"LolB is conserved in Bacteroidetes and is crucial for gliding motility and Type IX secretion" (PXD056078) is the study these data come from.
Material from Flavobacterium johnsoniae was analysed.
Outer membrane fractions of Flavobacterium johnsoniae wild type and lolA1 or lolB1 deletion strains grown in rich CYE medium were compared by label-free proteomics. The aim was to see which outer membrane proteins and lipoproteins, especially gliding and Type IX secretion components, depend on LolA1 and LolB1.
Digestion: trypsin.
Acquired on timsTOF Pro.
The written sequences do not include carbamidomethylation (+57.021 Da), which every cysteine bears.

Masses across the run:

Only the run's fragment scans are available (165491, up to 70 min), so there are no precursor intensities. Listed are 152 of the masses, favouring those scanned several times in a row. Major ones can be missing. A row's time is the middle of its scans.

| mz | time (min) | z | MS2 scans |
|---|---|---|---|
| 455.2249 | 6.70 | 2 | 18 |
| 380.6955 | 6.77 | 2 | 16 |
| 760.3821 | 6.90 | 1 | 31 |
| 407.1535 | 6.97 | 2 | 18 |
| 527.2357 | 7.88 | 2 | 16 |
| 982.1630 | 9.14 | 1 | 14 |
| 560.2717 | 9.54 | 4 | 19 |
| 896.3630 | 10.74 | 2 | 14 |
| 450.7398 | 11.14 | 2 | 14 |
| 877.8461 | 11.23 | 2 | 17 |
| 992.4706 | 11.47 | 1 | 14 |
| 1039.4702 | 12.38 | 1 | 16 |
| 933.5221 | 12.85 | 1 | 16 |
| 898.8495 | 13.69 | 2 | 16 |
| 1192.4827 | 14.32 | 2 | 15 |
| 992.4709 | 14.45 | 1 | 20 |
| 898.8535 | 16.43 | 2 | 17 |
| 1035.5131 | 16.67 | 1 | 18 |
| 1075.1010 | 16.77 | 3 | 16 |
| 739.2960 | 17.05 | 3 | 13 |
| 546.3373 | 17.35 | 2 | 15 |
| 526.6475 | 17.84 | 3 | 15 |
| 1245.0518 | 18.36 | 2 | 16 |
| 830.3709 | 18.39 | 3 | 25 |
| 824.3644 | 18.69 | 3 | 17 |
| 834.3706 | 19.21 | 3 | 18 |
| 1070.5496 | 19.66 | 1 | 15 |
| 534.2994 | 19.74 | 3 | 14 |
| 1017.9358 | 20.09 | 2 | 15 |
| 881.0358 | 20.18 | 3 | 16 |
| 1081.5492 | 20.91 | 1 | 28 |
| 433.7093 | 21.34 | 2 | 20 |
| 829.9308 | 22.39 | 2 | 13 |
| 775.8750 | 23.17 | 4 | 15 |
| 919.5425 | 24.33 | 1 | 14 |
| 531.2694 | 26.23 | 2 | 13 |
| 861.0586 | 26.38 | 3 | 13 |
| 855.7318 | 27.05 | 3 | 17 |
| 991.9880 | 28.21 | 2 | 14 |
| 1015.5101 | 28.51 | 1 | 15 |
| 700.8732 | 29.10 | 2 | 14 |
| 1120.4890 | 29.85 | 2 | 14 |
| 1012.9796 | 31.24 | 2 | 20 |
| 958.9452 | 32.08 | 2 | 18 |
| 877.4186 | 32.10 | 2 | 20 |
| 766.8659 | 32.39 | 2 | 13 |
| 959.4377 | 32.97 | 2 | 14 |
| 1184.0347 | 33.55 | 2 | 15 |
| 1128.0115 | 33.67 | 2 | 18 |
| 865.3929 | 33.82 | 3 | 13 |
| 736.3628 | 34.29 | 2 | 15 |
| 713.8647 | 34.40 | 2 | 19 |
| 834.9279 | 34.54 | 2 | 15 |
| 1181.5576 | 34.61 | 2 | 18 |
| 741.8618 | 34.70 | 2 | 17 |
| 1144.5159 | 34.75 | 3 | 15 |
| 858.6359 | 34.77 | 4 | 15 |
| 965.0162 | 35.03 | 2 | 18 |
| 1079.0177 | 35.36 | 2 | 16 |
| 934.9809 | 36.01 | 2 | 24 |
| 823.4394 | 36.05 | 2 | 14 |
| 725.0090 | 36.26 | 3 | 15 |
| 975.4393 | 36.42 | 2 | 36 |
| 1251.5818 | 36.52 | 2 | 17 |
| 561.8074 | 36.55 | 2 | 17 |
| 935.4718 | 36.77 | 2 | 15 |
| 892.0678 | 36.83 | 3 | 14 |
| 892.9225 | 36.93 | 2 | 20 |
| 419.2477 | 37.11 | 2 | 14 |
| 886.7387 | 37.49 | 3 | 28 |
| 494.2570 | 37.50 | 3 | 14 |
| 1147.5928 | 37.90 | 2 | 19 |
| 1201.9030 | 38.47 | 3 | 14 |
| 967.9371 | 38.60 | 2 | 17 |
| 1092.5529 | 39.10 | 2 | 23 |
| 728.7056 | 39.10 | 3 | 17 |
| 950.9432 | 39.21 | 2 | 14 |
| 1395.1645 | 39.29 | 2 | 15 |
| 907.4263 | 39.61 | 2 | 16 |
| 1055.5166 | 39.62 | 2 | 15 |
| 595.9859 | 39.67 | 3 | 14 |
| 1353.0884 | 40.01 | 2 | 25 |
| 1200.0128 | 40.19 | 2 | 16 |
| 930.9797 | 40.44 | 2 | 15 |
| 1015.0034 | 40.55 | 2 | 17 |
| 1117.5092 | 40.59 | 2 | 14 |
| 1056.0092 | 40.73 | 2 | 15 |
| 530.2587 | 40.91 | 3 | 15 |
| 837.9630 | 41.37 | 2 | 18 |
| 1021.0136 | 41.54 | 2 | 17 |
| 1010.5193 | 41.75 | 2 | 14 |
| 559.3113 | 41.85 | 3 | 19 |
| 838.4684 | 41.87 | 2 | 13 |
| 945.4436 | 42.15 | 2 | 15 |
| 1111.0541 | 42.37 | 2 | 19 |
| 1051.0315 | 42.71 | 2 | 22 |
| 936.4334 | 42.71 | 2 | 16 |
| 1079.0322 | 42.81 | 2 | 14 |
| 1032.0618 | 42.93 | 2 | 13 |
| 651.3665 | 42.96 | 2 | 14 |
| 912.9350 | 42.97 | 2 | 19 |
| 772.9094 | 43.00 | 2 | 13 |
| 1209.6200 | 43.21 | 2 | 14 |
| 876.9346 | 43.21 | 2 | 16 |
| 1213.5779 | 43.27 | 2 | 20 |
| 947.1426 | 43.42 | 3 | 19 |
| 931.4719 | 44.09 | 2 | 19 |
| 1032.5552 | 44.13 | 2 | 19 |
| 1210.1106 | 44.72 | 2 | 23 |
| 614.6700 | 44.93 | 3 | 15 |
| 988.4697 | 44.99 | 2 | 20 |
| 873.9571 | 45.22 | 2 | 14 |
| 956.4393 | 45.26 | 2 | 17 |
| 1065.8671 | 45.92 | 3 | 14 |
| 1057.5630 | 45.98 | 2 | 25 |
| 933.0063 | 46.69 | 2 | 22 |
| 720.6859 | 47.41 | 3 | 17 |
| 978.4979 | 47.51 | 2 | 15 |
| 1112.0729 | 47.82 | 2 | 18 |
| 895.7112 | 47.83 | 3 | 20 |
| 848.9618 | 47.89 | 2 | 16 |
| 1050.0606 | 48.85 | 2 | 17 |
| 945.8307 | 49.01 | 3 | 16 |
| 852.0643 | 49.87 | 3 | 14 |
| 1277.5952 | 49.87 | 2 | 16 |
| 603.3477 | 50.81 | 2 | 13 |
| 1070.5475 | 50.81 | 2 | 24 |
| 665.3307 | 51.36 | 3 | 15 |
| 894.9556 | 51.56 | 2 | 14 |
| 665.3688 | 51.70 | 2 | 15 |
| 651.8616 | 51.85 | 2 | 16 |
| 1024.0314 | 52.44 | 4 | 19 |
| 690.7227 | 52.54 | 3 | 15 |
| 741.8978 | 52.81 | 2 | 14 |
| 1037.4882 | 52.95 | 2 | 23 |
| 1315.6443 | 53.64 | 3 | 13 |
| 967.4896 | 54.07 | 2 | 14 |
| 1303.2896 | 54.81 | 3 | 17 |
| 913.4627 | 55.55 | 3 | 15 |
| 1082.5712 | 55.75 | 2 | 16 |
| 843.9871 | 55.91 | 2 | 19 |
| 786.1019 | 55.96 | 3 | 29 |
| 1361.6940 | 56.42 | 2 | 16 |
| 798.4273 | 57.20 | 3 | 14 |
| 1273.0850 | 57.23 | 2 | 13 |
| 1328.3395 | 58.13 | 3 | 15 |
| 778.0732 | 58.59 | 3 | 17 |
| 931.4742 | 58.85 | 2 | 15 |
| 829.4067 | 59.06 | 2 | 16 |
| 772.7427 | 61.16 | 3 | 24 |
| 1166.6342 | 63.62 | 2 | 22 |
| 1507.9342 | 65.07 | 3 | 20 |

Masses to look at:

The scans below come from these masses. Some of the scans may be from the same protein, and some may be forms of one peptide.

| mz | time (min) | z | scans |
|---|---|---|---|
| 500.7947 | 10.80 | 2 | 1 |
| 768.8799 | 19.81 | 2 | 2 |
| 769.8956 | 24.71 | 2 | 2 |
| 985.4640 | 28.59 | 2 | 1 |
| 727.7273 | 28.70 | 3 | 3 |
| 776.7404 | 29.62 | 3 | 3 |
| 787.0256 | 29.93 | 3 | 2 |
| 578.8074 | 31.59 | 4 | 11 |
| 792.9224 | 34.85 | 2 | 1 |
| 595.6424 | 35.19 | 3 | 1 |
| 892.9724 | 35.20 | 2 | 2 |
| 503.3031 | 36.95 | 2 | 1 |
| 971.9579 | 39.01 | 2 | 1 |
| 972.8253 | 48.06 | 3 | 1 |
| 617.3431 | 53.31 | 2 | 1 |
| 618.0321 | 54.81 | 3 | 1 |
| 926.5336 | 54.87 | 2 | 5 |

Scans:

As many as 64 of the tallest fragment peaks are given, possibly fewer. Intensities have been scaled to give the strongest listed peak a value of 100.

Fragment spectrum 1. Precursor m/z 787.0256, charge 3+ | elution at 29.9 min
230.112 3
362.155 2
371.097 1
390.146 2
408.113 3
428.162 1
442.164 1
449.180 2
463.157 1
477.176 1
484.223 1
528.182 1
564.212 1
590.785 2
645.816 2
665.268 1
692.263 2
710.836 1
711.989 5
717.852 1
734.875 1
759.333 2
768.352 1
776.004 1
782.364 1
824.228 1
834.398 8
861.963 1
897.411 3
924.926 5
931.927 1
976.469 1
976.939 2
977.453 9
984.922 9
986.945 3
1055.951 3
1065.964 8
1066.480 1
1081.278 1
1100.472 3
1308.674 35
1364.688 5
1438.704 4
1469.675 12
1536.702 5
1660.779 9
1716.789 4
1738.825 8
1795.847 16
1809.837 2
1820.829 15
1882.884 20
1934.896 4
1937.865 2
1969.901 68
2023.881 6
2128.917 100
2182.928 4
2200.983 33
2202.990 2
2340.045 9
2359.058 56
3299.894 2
Rank 1: SAACSSGAMVFGDVNDKESEVAK
Match probability: 90%
Other contenders: nothing close
Protein: 4Fe-4S ferredoxin, iron-sulfur binding domain protein (Fjoh_1635, A5FJF2)
Ions assigned:
230.112  b3
390.146  b4
449.180  a5
477.176  b5
564.212  b6
645.816  y12 2+
692.263  b8
710.836  y13-NH3 2+
834.398  y15 2+
976.469  y19-H2O 2+
976.939  y19-NH3 2+
1738.825  y16
1795.847  y17
1882.884  y18
1969.901  y19
2200.983  y21
2359.058  p

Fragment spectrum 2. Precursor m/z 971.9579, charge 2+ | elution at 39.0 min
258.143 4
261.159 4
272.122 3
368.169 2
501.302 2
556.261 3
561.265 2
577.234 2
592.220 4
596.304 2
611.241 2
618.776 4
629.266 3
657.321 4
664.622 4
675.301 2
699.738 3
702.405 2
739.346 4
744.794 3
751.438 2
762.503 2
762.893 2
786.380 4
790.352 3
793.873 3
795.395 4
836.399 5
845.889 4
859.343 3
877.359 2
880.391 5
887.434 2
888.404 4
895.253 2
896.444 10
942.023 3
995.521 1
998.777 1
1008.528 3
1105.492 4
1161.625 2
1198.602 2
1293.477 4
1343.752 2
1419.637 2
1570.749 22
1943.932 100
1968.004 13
Rank 1: DGVTPEDYAVTYEQSIR
Match probability: 90%
Other contenders: nothing close
Protein: 6-phosphogluconolactonase (pgl, A5FAH5)
Ions assigned:
272.122  b3
795.395  y6
836.399  y14 2+
859.343  b8-H2O
877.359  b8
896.444  y7
995.521  y8
1570.749  y13

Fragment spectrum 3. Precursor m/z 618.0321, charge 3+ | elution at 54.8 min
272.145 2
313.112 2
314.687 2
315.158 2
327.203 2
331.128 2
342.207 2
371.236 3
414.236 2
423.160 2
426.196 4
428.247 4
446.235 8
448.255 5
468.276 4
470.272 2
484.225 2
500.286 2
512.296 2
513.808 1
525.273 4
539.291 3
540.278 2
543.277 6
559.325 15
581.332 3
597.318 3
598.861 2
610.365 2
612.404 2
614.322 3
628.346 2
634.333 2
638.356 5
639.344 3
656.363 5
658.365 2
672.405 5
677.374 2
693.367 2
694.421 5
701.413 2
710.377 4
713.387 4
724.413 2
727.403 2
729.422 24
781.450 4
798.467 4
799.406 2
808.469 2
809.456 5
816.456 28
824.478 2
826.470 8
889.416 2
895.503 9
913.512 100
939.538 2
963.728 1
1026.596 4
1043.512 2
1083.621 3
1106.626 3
Rank 1: LVENSLLGLPSGLIEAAR
Match probability: 90%
Other contenders: nothing close
Protein: D-methionine transport system permease protein MetI (SAMN05444388_11835, A0A1M6ZTM9)
Ions assigned:
331.128  int(ENS)
342.207  b3
446.235  y4
448.255  y9-H2O 2+
513.808  y10 2+
525.273  b5-H2O
543.277  b5
559.325  y5
598.861  y12 2+
638.356  b6-H2O
639.344  b6-NH3
656.363  b6
672.405  y6
729.422  y7
808.469  b8-H2O
809.456  b8-NH3
816.456  y8
826.470  b8
895.503  y9-H2O
913.512  y9
939.538  b9
1026.596  y10
1083.621  y11
1106.626  b11-NH3

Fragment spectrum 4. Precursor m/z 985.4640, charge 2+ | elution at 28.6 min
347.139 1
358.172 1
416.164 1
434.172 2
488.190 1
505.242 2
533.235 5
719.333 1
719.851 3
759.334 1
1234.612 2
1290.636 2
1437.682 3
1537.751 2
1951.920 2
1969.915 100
Rank 1: SSGAMVFGDVNDKESEVAK
Match probability: 60%
Other contenders: nothing close
Protein: 4Fe-4S ferredoxin, iron-sulfur binding domain protein (Fjoh_1635, A5FJF2), if the peptide is right
Ions assigned:
416.164  b5-H2O
434.172  b5
505.242  a6
533.235  b6
719.333  b14 2+
1290.636  y12
1437.682  y13
1969.915  p

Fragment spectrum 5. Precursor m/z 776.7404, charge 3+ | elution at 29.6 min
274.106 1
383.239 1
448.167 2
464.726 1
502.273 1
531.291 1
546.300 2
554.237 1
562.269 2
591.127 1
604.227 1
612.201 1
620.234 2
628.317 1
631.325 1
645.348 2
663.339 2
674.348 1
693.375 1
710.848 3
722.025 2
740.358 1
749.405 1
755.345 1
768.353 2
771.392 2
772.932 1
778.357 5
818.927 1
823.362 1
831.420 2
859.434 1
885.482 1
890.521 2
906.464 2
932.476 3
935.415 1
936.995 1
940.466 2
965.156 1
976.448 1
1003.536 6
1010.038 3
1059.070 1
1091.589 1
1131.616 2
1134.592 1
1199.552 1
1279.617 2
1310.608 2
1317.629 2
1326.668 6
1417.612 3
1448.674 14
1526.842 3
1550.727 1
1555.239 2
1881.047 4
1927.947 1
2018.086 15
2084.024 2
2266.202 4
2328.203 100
Rank 1: M[Oxidation]YHLLEHVGTKPNVFYHVK
Match probability: 90%
Other contenders: nothing close
Protein: 4Fe-4S ferredoxin, iron-sulfur binding domain protein (Fjoh_1635, A5FJF2)
Ions assigned:
383.239  y3
448.167  b3
502.273  y8 2+
546.300  y4
645.348  y11 2+
663.339  b11 2+
693.375  y5
818.927  y14-H2O 2+
1003.536  y8
1131.616  y9
1881.047  y16
1927.947  b16-H2O
2018.086  y17
2328.203  p

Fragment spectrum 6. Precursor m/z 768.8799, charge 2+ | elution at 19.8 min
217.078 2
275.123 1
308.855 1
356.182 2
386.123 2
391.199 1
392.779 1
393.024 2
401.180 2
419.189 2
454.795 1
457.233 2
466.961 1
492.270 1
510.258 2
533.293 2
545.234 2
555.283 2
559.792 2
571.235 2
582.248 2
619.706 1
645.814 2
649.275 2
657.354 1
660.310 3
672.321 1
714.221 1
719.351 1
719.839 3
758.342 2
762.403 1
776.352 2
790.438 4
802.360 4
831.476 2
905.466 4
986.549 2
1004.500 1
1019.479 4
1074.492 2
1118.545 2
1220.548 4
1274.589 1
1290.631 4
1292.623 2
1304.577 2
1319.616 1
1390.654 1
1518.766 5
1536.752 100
Rank 1: VFGDVNDKESEVAK
Match probability: 99%
Other contenders: nothing close
Protein: 4Fe-4S ferredoxin, iron-sulfur binding domain protein (Fjoh_1635, A5FJF2)
Ions assigned:
391.199  a4
401.180  b4-H2O
419.189  b4
510.258  y9 2+
533.293  y5
559.792  y10 2+
645.814  y12 2+
660.310  b12 2+
719.351  y13 2+
790.438  y7
905.466  y8
1074.492  b10-NH3
1220.548  b11
1290.631  y12
1319.616  b12
1390.654  b13
1536.752  p

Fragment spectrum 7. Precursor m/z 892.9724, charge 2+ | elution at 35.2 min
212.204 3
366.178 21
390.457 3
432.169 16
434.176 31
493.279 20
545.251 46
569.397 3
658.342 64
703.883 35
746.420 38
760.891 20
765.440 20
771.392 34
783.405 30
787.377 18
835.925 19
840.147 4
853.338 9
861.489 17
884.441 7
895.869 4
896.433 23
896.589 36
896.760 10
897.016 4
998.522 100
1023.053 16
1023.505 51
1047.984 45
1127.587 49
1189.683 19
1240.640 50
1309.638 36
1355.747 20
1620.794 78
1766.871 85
Rank 1: MYHLLEHVGTKPNVF
Match probability: 90%
Other contenders: nothing close
Protein: 4Fe-4S ferredoxin, iron-sulfur binding domain protein (Fjoh_1635, A5FJF2)
Ions assigned:
366.178  int(EHV)
432.169  b3
493.279  int(HLLE)
545.251  b4
658.342  b5
760.891  b13 2+
787.377  b6
861.489  y8
884.441  p-NH3 2+
998.522  y9
1023.505  b8
1127.587  y10

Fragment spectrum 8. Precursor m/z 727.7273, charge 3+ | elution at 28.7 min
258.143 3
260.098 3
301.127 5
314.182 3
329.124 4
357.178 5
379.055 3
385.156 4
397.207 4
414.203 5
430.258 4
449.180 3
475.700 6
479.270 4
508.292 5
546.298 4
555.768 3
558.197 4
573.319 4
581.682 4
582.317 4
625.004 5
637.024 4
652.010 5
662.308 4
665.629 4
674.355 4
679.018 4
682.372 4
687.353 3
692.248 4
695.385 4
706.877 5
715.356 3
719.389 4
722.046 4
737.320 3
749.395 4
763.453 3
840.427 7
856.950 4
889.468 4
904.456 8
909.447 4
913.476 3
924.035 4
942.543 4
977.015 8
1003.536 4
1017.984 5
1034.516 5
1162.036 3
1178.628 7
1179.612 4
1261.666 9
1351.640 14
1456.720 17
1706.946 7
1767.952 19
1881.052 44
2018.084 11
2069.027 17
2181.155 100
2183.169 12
Rank 1: YHLLEHVGTKPNVFYHVK
Match probability: 45%
Other contenders: nothing close
Protein: 4Fe-4S ferredoxin, iron-sulfur binding domain protein (Fjoh_1635, A5FJF2), if the peptide is right
Ions assigned:
258.143  int(VGT)
301.127  b2
397.207  b6 2+
546.298  y4
722.046  p-NH3 3+
889.468  y7-NH3
1003.536  y8
1178.628  b10
1767.952  y15
1881.052  y16
2018.084  y17
2181.155  p

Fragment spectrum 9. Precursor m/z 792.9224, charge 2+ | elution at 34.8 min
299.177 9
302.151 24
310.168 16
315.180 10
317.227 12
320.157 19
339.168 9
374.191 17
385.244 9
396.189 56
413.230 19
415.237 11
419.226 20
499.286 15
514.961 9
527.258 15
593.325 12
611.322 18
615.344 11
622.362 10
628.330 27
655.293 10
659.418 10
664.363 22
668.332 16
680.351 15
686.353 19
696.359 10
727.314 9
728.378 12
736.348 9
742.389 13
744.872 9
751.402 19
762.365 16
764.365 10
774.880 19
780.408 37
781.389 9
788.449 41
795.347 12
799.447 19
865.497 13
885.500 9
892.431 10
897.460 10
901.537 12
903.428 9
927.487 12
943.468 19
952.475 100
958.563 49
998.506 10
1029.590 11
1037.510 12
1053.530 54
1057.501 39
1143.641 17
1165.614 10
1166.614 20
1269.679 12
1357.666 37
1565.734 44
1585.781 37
Rank 1: FTAVLTGGSSPSGIYK
Match probability: 90%
Other contenders: nothing close
Protein: 6-phosphogluconolactonase (pgl, A5FAH5)
Ions assigned:
302.151  b3-H2O
320.157  b3
385.244  int(TAVL)
419.226  b4
527.258  y11 2+
615.344  b6-H2O
664.363  y6
751.402  y7
952.475  y10
1053.530  y11
1166.614  y12
Apparently also in the isolation window: TIVENAGLEGSVVVAK (2+, m/z 793.44): b6 628.330, y8 788.449, y9 901.537, y11 1029.590, y12 1143.641

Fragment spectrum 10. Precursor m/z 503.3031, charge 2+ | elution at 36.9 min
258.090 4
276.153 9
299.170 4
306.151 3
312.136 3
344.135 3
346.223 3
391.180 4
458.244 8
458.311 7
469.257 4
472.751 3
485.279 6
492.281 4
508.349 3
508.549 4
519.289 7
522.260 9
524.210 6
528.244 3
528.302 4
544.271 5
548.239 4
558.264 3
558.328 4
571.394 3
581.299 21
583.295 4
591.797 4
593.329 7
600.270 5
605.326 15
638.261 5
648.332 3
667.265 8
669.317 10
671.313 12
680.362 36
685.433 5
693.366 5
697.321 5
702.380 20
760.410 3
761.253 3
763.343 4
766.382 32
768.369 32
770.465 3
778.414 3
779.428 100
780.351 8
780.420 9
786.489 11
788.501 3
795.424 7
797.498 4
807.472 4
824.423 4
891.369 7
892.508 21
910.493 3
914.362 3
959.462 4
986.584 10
Rank 1: IIVVTFGEK
Match probability: 99%
Other contenders: nothing close
Protein: 6-phosphogluconolactonase (pgl, A5FAH5)
Ions assigned:
276.153  y2
508.349  b5-H2O
581.299  y5
680.362  y6
779.428  y7
892.508  y8

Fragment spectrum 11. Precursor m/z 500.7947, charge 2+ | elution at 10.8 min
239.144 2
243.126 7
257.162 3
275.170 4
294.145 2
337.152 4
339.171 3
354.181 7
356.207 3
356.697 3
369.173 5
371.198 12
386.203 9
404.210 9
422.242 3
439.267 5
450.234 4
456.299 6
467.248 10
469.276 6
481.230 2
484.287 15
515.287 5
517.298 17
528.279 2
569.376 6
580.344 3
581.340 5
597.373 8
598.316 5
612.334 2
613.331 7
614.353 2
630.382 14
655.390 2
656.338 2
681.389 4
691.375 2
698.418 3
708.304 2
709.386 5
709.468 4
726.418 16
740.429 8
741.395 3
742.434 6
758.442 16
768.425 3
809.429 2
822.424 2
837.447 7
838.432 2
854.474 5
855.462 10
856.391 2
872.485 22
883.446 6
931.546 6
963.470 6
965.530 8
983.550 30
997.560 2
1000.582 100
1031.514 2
Rank 1: KNQILEQK
Match probability: 99%
Other contenders: nothing close
Protein: D-methionine transport system permease protein MetI (SAMN05444388_11835, A0A1M6ZTM9)
Ions assigned:
257.162  y2-H2O
275.170  y2
354.181  b3-NH3
371.198  b3
386.203  y3-H2O
404.210  y3
469.276  int(NQIL)
484.287  b4
517.298  y4
569.376  a5
580.344  b5-NH3
597.373  b5
630.382  y5
698.418  a6
709.386  b6-NH3
726.418  b6
740.429  y6-H2O
758.442  y6
837.447  b7-NH3
854.474  b7
855.462  y7-NH3
872.485  y7
1000.582  p

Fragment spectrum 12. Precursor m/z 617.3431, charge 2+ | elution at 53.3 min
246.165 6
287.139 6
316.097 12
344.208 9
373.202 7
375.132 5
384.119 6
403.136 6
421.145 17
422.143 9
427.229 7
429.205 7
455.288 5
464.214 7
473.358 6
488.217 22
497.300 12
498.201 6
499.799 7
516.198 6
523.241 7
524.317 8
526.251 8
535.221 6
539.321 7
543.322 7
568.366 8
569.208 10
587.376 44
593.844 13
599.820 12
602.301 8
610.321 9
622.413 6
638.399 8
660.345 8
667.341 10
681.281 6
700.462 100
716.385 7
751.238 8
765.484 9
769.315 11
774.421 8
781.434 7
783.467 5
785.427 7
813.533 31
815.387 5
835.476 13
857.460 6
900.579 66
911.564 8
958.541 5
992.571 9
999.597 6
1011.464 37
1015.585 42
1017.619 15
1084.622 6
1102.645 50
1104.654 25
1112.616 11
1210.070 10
Rank 1: MSDSLIDLLVK
Match probability: 99%
Other contenders: nothing close
Protein: D-methionine transport system permease protein MetI (SAMN05444388_11835, A0A1M6ZTM9)
Ions assigned:
316.097  b3-H2O
403.136  b4-H2O
421.145  b4
455.288  int(LIDL)
499.799  y9-NH3 2+
587.376  y5
700.462  y6
813.533  y7
900.579  y8
1015.585  y9
1084.622  y10-H2O
1102.645  y10

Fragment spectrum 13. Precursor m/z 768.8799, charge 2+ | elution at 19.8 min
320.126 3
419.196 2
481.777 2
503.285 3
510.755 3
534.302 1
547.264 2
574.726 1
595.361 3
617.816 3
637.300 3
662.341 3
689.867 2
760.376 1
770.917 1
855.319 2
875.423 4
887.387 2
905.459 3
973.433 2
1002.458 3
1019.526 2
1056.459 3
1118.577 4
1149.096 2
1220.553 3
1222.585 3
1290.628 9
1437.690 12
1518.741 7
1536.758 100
Same precursor as scan 6 and at about the same time. Shared peaks include that scan's b4, b11, y8 and y12.
Rank 1: VFGDVNDKESEVAK
Match probability: 90%
Other contenders: nothing close
Protein: 4Fe-4S ferredoxin, iron-sulfur binding domain protein (Fjoh_1635, A5FJF2)
Ions assigned:
320.126  int(FGD)
419.196  b4
637.300  y12-NH3 2+
662.341  y6
760.376  p-NH3 2+
905.459  y8
1118.577  y10
1220.553  b11
1290.628  y12
1437.690  y13
1536.758  p

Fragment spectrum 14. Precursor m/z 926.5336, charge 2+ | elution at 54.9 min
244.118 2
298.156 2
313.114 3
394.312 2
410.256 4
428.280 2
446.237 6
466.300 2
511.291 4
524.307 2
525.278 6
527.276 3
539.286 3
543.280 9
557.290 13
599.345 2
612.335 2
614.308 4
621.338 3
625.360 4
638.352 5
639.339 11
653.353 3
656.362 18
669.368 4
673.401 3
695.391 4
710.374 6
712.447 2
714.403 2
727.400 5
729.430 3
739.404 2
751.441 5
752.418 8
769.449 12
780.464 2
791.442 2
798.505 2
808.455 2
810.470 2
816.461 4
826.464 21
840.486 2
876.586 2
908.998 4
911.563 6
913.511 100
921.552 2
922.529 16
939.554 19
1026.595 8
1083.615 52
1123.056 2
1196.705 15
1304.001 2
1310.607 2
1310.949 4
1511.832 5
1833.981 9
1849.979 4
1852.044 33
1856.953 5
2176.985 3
Same neutral mass as scan 3, at another charge and at about the same time. The peaks in common include scan 3's b8, b9, y4, y7, y8, y9, y10 and y11.
Rank 1: LVENSLLGLPSGLIEAAR
Match probability: 90%
Other contenders: nothing close
Protein: D-methionine transport system permease protein MetI (SAMN05444388_11835, A0A1M6ZTM9)
Ions assigned:
446.237  y4
543.280  b5
638.352  b6-H2O
639.339  b6-NH3
656.362  b6
729.430  y7
751.441  b7-H2O
752.418  b7-NH3
769.449  b7
808.455  b8-H2O
816.461  y8
826.464  b8
911.563  a9
913.511  y9
921.552  b9-H2O
922.529  b9-NH3
939.554  b9
1026.595  y10
1083.615  y11
1196.705  y12

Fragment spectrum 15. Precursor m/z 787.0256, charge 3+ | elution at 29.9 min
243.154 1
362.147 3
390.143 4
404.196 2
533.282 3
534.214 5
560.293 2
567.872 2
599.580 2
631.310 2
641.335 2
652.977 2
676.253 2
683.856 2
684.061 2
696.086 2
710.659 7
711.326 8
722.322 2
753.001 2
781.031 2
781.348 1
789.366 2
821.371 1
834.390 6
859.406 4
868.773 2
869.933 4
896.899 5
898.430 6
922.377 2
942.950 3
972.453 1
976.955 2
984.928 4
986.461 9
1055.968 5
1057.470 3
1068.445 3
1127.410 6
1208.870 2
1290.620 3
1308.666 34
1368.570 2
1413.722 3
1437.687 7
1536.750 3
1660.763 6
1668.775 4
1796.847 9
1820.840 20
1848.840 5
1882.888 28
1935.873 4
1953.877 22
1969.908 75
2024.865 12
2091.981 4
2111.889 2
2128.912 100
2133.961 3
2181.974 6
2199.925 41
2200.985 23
The same precursor as scan 1 and at about the same time. Recurring here: that scan's b4, y15 2+, y18, y19 and y21.
Rank 1: SAACSSGAMVFGDVNDKESEVAK
Match probability: 90%
Other contenders: nothing close
Protein: 4Fe-4S ferredoxin, iron-sulfur binding domain protein (Fjoh_1635, A5FJF2)
Ions assigned:
362.147  a4
390.143  b4
710.659  y20 3+
781.348  p-NH3 3+
834.390  y15 2+
898.430  y17 2+
922.377  b10
976.955  y19-NH3 2+
1290.620  y12
1437.687  y13
1536.750  y14
1882.888  y18
1969.908  y19
2200.985  y21

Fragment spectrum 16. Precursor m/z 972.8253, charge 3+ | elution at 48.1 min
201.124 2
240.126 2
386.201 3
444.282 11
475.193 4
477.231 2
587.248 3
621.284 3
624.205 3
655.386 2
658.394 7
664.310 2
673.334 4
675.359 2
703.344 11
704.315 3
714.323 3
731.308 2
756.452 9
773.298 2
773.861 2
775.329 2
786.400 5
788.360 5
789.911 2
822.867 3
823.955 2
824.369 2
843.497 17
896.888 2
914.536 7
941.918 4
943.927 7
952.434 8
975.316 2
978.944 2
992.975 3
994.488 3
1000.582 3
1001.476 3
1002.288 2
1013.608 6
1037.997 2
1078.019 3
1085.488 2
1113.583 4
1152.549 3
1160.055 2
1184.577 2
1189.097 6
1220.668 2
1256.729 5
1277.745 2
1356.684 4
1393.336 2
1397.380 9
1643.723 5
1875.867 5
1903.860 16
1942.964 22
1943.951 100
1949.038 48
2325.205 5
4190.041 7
Rank 1: AIENNLDREEQDFSLEVASVGVGSPLK
Match probability: 90%
Other contenders: nothing close
Protein: Ribosome maturation factor RimP (rimP, A5FJF7)
Ions assigned:
444.282  y4
477.231  int(FSLE)
714.323  b12 2+
756.452  y8
822.867  b14-NH3 2+
843.497  y9
914.536  y10
943.927  b16-NH3 2+
952.434  b16 2+
992.975  b17-H2O 2+
1013.608  y11
1184.577  b10
1643.723  b14-H2O
1875.867  a16
1903.860  b16

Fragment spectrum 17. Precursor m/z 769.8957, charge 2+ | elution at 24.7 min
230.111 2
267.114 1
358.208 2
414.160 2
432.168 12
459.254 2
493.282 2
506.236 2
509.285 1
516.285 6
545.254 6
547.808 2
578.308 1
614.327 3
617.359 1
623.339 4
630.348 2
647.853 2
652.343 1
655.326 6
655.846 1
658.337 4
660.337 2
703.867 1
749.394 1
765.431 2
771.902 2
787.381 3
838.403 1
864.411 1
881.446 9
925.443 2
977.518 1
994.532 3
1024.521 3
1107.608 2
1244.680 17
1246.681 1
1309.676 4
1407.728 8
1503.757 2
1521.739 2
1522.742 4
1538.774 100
Compared with scan 7, the neutral mass is about 246.15 Da lighter. Recurring here: that scan's b3, b4, b5 and b6. Shifted by that mass: scan 7's y10 to 881.446 (y8 here).
Rank 1: MYHLLEHVGTKPN
Match probability: 99%
Other contenders: nothing close
Protein: 4Fe-4S ferredoxin, iron-sulfur binding domain protein (Fjoh_1635, A5FJF2)
Ions assigned:
230.111  y2
267.114  a2
358.208  y3
414.160  b3-H2O
432.168  b3
459.254  y4
516.285  y5
545.254  b4
614.327  y11-NH3 2+
658.337  b5
703.867  b12 2+
787.381  b6
864.411  y8-NH3
881.446  y8
977.518  y9-NH3
994.532  y9
1107.608  y10
1244.680  y11
1309.676  b11
1407.728  y12
1538.774  p

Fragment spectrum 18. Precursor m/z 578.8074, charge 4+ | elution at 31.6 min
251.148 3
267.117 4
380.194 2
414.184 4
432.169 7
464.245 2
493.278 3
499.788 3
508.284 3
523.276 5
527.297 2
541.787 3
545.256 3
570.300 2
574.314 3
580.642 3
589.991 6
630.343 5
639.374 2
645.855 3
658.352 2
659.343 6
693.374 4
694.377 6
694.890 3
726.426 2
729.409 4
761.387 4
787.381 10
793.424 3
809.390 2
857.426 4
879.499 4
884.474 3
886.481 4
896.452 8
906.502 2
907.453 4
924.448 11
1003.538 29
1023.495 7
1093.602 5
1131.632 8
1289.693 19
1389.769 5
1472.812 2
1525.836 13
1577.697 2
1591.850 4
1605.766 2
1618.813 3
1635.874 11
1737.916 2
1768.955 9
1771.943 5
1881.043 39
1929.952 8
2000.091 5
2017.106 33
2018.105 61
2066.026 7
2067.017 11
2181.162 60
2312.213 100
Against scan 5, this peptide measures about 16.00 Da lighter. Shared peaks include scan 5's y5, y8, y9, y16 and y17. Moved by the same mass: that scan's b3 to 432.169.
Rank 1: MYHLLEHVGTKPNVFYHVK
Match probability: 99%
Other contenders: nothing close
Protein: 4Fe-4S ferredoxin, iron-sulfur binding domain protein (Fjoh_1635, A5FJF2)
Ions assigned:
267.117  a2
380.194  int(LEH)
432.169  b3
493.278  int(HLLE)
527.297  int(YHLL)
545.256  b4
589.991  y15 3+
693.374  y5
694.890  y12 2+
787.381  b6
884.474  y15 2+
896.452  a7
924.448  b7
1003.538  y8
1023.495  b8
1131.632  y9
1289.693  y11
1525.836  y13
1881.043  y16
1929.952  b16
2000.091  y17-H2O
2018.105  y17
2067.017  b17
2181.162  y18
2312.213  p

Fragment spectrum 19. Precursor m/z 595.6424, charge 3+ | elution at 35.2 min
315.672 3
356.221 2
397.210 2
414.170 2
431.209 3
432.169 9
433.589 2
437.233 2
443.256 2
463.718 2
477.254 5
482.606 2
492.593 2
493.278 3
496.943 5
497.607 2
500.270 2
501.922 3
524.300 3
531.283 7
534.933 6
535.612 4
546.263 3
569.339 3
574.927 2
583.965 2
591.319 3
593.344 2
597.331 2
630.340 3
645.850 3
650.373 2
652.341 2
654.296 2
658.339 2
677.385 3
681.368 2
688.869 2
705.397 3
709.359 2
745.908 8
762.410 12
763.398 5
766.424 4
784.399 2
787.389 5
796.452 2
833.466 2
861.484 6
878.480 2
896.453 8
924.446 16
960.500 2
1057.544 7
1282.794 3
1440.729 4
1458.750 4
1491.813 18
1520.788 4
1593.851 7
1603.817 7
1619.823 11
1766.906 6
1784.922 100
The same neutral mass as scan 7, in a different charge state and at about the same time. Recurring here: scan 7's b3, b5, b6 and y8.
Rank 1: MYHLLEHVGTKPNVF
Match probability: 99%
Other contenders: nothing close
Protein: 4Fe-4S ferredoxin, iron-sulfur binding domain protein (Fjoh_1635, A5FJF2)
Ions assigned:
356.221  int(LLE)
432.169  b3
493.278  int(HLLE)
497.607  y13 3+
630.340  a5
658.339  b5
677.385  y12 2+
705.397  y6
745.908  y13 2+
762.410  y7
787.389  b6
861.484  y8
924.446  b7
1520.788  b13
1619.823  b14
1784.922  p

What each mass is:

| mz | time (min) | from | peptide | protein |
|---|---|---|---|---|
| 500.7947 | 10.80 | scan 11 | KNQILEQK | D-methionine transport system permease protein MetI (A0A1M6ZTM9) |
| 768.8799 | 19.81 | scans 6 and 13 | VFGDVNDKESEVAK | 4Fe-4S ferredoxin, iron-sulfur binding domain protein (A5FJF2) |
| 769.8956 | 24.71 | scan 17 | MYHLLEHVGTKPN | 4Fe-4S ferredoxin, iron-sulfur binding domain protein (A5FJF2) |
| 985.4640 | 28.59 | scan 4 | SSGAMVFGDVNDKESEVAK (uncertain) | 4Fe-4S ferredoxin, iron-sulfur binding domain protein (A5FJF2), if the peptide is right |
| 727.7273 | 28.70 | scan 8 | YHLLEHVGTKPNVFYHVK (only a guess) | 4Fe-4S ferredoxin, iron-sulfur binding domain protein (A5FJF2), if the peptide is right |
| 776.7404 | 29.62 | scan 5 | M[Oxidation]YHLLEHVGTKPNVFYHVK | 4Fe-4S ferredoxin, iron-sulfur binding domain protein (A5FJF2) |
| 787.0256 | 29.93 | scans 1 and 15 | SAACSSGAMVFGDVNDKESEVAK | 4Fe-4S ferredoxin, iron-sulfur binding domain protein (A5FJF2) |
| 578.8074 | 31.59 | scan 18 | MYHLLEHVGTKPNVFYHVK | 4Fe-4S ferredoxin, iron-sulfur binding domain protein (A5FJF2) |
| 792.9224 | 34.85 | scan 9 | FTAVLTGGSSPSGIYK | pgl |
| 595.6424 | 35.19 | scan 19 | MYHLLEHVGTKPNVF | 4Fe-4S ferredoxin, iron-sulfur binding domain protein (A5FJF2) |
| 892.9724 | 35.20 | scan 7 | MYHLLEHVGTKPNVF | 4Fe-4S ferredoxin, iron-sulfur binding domain protein (A5FJF2) |
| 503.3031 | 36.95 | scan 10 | IIVVTFGEK | pgl |
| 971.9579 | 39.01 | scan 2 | DGVTPEDYAVTYEQSIR | pgl |
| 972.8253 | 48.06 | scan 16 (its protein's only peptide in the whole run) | AIENNLDREEQDFSLEVASVGVGSPLK | rimP (rests on one peptide) |
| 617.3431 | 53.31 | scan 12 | MSDSLIDLLVK | D-methionine transport system permease protein MetI (A0A1M6ZTM9) |
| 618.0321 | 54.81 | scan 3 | LVENSLLGLPSGLIEAAR | D-methionine transport system permease protein MetI (A0A1M6ZTM9) |
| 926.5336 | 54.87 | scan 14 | LVENSLLGLPSGLIEAAR | D-methionine transport system permease protein MetI (A0A1M6ZTM9) |

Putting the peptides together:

- Scans 1, 5, 6, 7, 13, 15, 17, 18 and 19: 5 peptides of 4Fe-4S ferredoxin, iron-sulfur binding domain protein (Fjoh_1635, A5FJF2). These scans cover residues 968-990 and 997-1015 of its 1019 residues. Scans 4 and 8 may belong here too.
- Scans 2, 9 and 10: 3 peptides of 6-phosphogluconolactonase (pgl, A5FAH5). These scans cover residues 33-48, 107-123 and 188-196 of its 238 residues.
- Scans 3, 11, 12 and 14: 3 peptides of D-methionine transport system permease protein MetI (SAMN05444388_11835, A0A1M6ZTM9). These scans cover residues 1-11, 43-50 and 107-124 of its 217 residues.